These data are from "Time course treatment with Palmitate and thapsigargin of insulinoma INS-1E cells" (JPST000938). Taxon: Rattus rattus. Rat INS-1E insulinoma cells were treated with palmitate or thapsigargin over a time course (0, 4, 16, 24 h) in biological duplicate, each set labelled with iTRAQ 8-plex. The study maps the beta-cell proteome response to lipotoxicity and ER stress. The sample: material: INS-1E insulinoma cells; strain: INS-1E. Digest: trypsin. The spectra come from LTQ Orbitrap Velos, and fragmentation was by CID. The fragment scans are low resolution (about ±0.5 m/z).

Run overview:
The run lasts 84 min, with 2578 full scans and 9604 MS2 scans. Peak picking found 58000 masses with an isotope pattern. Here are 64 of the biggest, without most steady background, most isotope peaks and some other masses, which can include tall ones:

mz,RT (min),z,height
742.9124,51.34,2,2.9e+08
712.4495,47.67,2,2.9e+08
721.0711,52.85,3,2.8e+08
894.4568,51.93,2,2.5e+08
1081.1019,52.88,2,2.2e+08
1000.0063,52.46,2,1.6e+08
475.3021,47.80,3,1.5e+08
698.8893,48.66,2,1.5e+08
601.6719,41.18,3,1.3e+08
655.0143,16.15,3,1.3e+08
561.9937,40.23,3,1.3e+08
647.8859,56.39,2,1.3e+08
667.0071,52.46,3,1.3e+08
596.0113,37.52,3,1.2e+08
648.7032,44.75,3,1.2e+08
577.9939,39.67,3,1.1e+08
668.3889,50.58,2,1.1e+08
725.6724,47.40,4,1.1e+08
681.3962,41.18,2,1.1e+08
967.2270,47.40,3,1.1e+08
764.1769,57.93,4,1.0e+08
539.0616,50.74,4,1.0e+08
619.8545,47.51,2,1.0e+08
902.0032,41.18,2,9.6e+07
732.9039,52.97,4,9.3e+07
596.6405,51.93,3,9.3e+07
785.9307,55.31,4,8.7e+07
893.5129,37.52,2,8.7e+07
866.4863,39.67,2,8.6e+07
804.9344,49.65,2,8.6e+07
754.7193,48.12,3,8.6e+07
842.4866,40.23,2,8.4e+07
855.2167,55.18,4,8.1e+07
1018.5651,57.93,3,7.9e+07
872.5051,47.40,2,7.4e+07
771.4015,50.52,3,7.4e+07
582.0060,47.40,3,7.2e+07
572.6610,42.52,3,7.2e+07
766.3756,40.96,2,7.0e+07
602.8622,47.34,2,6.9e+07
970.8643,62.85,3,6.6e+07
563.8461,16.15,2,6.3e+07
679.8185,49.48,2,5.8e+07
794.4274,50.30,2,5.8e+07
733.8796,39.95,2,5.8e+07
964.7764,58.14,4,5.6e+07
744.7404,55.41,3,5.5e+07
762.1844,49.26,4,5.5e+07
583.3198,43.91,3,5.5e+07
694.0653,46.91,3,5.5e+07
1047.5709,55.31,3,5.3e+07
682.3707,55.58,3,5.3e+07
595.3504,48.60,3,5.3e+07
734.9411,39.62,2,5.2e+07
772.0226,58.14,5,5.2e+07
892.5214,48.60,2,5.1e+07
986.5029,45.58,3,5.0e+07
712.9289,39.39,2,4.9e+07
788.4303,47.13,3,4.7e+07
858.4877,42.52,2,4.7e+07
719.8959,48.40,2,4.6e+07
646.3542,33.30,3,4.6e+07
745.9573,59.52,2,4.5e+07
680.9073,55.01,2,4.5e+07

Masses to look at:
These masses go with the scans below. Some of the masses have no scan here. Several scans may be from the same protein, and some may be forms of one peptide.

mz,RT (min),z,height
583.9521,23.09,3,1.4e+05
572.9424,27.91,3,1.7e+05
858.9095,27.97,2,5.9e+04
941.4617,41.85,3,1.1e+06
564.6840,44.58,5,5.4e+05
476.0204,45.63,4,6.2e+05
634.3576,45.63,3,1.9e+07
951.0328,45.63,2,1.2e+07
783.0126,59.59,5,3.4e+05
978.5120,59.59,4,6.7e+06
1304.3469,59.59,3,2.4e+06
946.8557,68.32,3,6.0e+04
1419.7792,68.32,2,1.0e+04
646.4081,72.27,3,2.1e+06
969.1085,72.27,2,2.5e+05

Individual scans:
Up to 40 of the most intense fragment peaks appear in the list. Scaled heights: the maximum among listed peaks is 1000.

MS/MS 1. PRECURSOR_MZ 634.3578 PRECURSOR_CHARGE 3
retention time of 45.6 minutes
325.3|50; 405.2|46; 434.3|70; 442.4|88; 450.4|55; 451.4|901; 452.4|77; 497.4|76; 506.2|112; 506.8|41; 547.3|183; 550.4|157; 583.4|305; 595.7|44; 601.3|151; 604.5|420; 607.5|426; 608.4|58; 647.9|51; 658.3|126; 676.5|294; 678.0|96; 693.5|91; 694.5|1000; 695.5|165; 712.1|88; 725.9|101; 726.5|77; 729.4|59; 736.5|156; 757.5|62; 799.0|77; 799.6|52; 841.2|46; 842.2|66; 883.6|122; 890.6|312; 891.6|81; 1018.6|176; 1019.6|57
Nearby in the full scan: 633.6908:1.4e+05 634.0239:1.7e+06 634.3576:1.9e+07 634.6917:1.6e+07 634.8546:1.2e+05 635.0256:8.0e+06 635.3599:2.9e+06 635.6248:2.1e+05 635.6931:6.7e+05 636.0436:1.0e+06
Top hit: (+304.21)-ELFPVQM(+15.99)EGVK(+304.21), very strong
Source protein: Mitochondrial import receptor subunit TOM40 homolog (Tomm40, Q75Q40, Rattus norvegicus)
Peaks accounted for:
y1: 451.4
y2: 550.4
y3: 607.5
y4: 736.5
y5: 883.6
y5 2+: 442.4
y6 2+: 506.2
y8 2+: 604.5
y9 2+: 678.0
b1: 434.3
b2: 547.3
b3: 694.5
b5: 890.6
b6: 1018.6
b7 2+: 583.4
b8 2+: 647.9
y6-H2O 2+: 497.4
b9 2+ or b3-H2O: 676.5
y1 M+1: 452.4
y3 M+1: 608.4
b3 M+1: 695.5
b5 M+1: 891.6
b6 M+1: 1019.6

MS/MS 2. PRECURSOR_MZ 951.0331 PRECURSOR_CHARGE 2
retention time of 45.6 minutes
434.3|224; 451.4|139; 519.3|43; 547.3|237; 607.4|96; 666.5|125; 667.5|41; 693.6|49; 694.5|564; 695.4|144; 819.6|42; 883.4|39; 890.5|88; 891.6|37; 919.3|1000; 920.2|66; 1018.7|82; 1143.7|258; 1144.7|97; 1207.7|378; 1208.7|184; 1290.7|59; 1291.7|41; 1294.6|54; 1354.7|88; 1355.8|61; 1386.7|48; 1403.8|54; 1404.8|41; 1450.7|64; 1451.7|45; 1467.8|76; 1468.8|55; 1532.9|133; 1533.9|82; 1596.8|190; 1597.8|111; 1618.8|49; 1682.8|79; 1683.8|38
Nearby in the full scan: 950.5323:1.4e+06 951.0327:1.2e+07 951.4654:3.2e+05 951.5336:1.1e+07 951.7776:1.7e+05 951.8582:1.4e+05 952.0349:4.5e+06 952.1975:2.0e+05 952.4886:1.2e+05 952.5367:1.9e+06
The same neutral mass as scan 1, in a different charge state and at about the same time. The peaks in common include that scan's b2, b3, b5, b6, y1, y3 and y5.
Top hit: (+304.21)-ELFPVQM(+15.99)EGVK(+304.21), very strong
Source protein: Mitochondrial import receptor subunit TOM40 homolog (Tomm40, Q75Q40, Rattus norvegicus)
Peaks accounted for:
y1: 451.4
y3: 607.4
y5: 883.4
y8: 1207.7
y9: 1354.7
y10: 1467.8
b2: 547.3
b3: 694.5
b5: 890.5
b6: 1018.7
b8: 1294.6
a2: 519.3
a3: 666.5
b1 or y1-NH3: 434.3
b3 M+1: 695.4
b5 M+1: 891.6
y8 M+1: 1208.7
y9 M+1: 1355.8
y10 M+1: 1468.8

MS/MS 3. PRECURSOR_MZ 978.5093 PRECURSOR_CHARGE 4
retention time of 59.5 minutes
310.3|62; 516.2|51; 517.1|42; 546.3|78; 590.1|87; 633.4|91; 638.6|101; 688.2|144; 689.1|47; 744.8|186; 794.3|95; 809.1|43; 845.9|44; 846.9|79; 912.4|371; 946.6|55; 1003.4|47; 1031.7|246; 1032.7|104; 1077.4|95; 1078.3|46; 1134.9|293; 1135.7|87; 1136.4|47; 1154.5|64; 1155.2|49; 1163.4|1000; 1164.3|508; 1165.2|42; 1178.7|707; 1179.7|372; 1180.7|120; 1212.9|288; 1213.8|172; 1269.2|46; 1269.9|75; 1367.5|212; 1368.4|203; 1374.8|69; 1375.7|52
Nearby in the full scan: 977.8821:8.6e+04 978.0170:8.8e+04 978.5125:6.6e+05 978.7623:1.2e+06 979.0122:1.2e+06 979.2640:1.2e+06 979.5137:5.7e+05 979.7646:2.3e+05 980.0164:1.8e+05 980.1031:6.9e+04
Top hit: (+304.21)-QLSPTEAFPVLVGDM(+15.99)DNSGSLNAQVIHQLSPGLR, strong
Source protein: Mitochondrial import receptor subunit TOM40 homolog (Tomm40, Q75Q40, Rattus norvegicus)
Peaks accounted for:
y20 2+: 1077.4
y21 2+: 1134.9
y22 2+: 1163.4
y23 2+: 1212.9
y24 2+: 1269.2
y26 2+: 1367.5
b2: 546.3
b3: 633.4
b7: 1031.7
b8: 1178.7
b8 2+: 590.1
b9 2+: 638.6
b10: 1374.8
b10 2+: 688.2
b11 2+: 744.8
b12 2+: 794.3
b7 M+1: 1032.7
b8 M+1: 1179.7
b10 M+1: 1375.7

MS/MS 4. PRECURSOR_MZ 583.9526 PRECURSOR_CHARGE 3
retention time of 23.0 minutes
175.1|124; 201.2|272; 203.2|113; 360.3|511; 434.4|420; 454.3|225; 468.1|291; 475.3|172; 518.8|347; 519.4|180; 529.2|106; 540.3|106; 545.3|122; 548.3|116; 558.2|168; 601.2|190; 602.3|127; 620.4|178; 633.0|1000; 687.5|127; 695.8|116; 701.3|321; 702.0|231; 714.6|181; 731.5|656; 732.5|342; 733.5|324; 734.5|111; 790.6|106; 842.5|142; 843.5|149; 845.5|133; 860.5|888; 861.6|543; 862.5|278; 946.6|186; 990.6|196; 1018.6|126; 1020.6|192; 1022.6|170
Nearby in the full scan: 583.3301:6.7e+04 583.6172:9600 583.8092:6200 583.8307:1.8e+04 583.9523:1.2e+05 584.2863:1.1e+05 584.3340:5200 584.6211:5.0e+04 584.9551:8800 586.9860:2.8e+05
Top hit: (+42.01)-MLEIDWLLSSGSSGGR, very weak
Source protein: U5 small nuclear ribonucleoprotein 40 kDa protein (Snrnp40, D4A944, Rattus norvegicus), if the peptide is right
Peaks accounted for:
y1: 175.1
b4: 529.2
b13 2+: 731.5

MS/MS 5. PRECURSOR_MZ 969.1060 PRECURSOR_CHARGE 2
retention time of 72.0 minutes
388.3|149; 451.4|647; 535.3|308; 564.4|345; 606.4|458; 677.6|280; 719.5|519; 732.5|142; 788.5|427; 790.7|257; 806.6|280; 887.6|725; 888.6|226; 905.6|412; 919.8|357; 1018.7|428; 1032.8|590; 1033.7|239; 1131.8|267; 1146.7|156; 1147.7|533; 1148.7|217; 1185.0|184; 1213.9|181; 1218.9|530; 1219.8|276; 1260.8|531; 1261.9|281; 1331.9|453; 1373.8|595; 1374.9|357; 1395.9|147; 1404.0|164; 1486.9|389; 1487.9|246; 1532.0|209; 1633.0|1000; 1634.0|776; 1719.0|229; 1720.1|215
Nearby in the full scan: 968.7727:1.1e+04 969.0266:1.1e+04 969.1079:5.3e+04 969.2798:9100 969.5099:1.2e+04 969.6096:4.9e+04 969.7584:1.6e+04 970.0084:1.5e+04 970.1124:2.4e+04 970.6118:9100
Top hit: (+304.21)-TEALSVIELLLK(+304.21), very strong
Source protein: Ecm29 proteasome adaptor and scaffold (Ecpas, A0A8I6A123, Rattus norvegicus)
Peaks accounted for:
y1: 451.4
y2: 564.4
y3: 677.6
y4: 790.7
y5: 919.8
y6: 1032.8
y7: 1131.8
y8: 1218.9
y9: 1331.9
y11: 1532.0
b2: 535.3
b3: 606.4
b4: 719.5
b5: 806.6
b6: 905.6
b7: 1018.7
b8: 1147.7
b9: 1260.8
b10: 1373.8
b11: 1486.9
b5-H2O: 788.5
b6-H2O: 887.6
b6-H2O M+1: 888.6
y6 M+1: 1033.7
b8 M+1: 1148.7
y8 M+1: 1219.8
b9 M+1: 1261.9
b10 M+1: 1374.9
b11 M+1: 1487.9

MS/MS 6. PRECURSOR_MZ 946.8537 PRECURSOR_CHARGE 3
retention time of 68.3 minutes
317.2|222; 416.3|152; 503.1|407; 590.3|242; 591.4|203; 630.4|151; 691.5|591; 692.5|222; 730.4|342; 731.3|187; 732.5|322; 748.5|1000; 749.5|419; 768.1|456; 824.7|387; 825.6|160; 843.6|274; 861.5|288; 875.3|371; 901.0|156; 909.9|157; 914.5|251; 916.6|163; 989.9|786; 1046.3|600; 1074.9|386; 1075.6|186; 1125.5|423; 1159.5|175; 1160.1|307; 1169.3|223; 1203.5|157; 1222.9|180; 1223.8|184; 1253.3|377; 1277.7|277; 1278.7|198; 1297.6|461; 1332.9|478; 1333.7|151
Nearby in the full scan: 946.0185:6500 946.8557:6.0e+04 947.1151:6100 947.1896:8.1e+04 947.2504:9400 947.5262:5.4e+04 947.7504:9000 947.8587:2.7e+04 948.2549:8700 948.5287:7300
Top hit: (+304.21)-QIELQFTIGEAITSAAIGTSSVAAR, strong
Source protein: Ecm29 proteasome adaptor and scaffold (Ecpas, A0A8I6A123, Rattus norvegicus)
Peaks accounted for:
y3: 317.2
y4: 416.3
y5: 503.1
y6: 590.3
y7: 691.5
y8: 748.5
y9: 861.5
b5: 916.6
b8: 1277.7
b10 2+: 732.5
b11 2+: 768.1
b12 2+: 824.7
b13 2+: 875.3
b16 2+: 989.9
b17 2+: 1046.3
b18 2+: 1074.9
b19 2+: 1125.5
b23 2+: 1297.6
b24 2+: 1332.9
y8-H2O: 730.4
y9-H2O: 843.6
y10-H2O: 914.5
y24 2+ or b21-H2O 2+: 1203.5
y7 M+1: 692.5
y8-H2O M+1: 731.3
y8 M+1: 749.5
b8 M+1: 1278.7

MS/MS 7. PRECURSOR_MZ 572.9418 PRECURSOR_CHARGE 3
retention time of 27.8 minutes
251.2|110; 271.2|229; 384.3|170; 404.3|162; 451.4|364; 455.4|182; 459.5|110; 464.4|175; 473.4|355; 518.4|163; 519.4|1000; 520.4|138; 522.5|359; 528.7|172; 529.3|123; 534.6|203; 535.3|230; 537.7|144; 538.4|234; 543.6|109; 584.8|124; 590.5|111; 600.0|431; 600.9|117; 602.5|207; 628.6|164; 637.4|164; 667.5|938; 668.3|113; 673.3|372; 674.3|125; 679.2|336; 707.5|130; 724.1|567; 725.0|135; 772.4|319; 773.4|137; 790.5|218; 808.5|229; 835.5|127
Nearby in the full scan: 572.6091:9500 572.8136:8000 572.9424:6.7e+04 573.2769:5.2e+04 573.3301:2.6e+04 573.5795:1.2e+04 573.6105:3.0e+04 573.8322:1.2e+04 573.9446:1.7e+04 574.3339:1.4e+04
Top hit: (+304.21)-VDTSTHVC(+57.02)ELHD, very strong
Source protein: Intraflagellar transport associated protein (Iftap, A0ABK0L9T8, Rattus norvegicus)
Peaks accounted for:
y2: 271.2
y3: 384.3
y5: 673.3
y6: 772.4
y7 2+: 455.4
y10 2+: 600.0
b1: 404.3
b2: 519.4
b4: 707.5
b5: 808.5
b6 2+: 473.4
b9 2+: 667.5
b10 2+: 724.1
b5-H2O: 790.5
b6-H2O 2+: 464.4
b2 M+1: 520.4
y5 M+1: 674.3
y6 M+1: 773.4

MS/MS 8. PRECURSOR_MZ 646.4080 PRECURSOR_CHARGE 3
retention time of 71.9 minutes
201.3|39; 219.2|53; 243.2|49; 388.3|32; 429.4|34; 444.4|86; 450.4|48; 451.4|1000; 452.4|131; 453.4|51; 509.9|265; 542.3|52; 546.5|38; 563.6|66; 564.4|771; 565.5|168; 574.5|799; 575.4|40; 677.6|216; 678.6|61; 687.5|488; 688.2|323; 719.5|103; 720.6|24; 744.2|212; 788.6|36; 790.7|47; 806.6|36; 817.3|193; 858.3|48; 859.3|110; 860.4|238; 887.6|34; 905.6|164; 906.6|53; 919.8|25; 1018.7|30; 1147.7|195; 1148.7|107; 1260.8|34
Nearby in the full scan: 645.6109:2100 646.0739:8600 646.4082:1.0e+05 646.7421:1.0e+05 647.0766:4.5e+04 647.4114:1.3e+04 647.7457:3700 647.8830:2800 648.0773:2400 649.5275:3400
The same neutral mass as scan 5, at another charge and at about the same time. The peaks in common include scan 5's b7, b8, b9, y1, y2, y3, y4 and y5.
Top hit: (+304.21)-TEALSVIELLLK(+304.21), very strong
Source protein: Ecm29 proteasome adaptor and scaffold (Ecpas, A0A8I6A123, Rattus norvegicus)
Peaks accounted for:
y1: 451.4
y2: 564.4
y3: 677.6
y4: 790.7
y5: 919.8
b4: 719.5
b5: 806.6
b6: 905.6
b7: 1018.7
b7 2+: 509.9
b8: 1147.7
b8 2+: 574.5
b9: 1260.8
b10 2+: 687.5
b11 2+: 744.2
y2-H2O: 546.5
b5-H2O: 788.6
b6-H2O: 887.6
b6-H2O 2+: 444.4
y1 M+1: 452.4
y2 M+1: 565.5
b4 M+1: 720.6
b6 M+1: 906.6
b8 M+1: 1148.7

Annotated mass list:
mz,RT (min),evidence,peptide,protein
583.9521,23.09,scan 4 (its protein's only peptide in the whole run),(+42.01)-MLEIDWLLSSGSSGGR (only a guess),"Snrnp40, if the peptide is right (rests on one peptide)"
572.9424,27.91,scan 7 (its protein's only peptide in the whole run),(+304.21)-VDTSTHVC(+57.02)ELHD,Iftap (rests on one peptide)
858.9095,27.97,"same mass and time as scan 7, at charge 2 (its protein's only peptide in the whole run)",(+304.21)-VDTSTHVC(+57.02)ELHD,Iftap (rests on one peptide)
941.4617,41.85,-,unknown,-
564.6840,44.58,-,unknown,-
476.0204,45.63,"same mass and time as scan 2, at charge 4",(+304.21)-ELFPVQM(+15.99)EGVK(+304.21),Tomm40
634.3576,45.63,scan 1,(+304.21)-ELFPVQM(+15.99)EGVK(+304.21),Tomm40
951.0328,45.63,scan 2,(+304.21)-ELFPVQM(+15.99)EGVK(+304.21),Tomm40
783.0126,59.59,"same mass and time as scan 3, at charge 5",(+304.21)-QLSPTEAFPVLVGDM(+15.99)DNSGSLNAQVIHQLSPGLR,Tomm40
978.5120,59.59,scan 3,(+304.21)-QLSPTEAFPVLVGDM(+15.99)DNSGSLNAQVIHQLSPGLR,Tomm40
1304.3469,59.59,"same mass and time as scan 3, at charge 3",(+304.21)-QLSPTEAFPVLVGDM(+15.99)DNSGSLNAQVIHQLSPGLR,Tomm40
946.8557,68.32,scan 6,(+304.21)-QIELQFTIGEAITSAAIGTSSVAAR,Ecpas
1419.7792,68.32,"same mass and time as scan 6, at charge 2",(+304.21)-QIELQFTIGEAITSAAIGTSSVAAR,Ecpas
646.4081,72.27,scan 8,(+304.21)-TEALSVIELLLK(+304.21),Ecpas
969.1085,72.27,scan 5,(+304.21)-TEALSVIELLLK(+304.21),Ecpas

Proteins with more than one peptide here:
- Scans 1, 2 and 3: 2 peptides of Mitochondrial import receptor subunit TOM40 homolog (Tomm40, Q75Q40, Rattus norvegicus). These scans cover residues 92-102 and 140-173 of its 361 residues.
- Scans 5, 6 and 8: 2 peptides of Ecm29 proteasome adaptor and scaffold (Ecpas, A0A8I6A123, Rattus norvegicus). These scans cover residues 932-956 and 1824-1835 of its 1884 residues.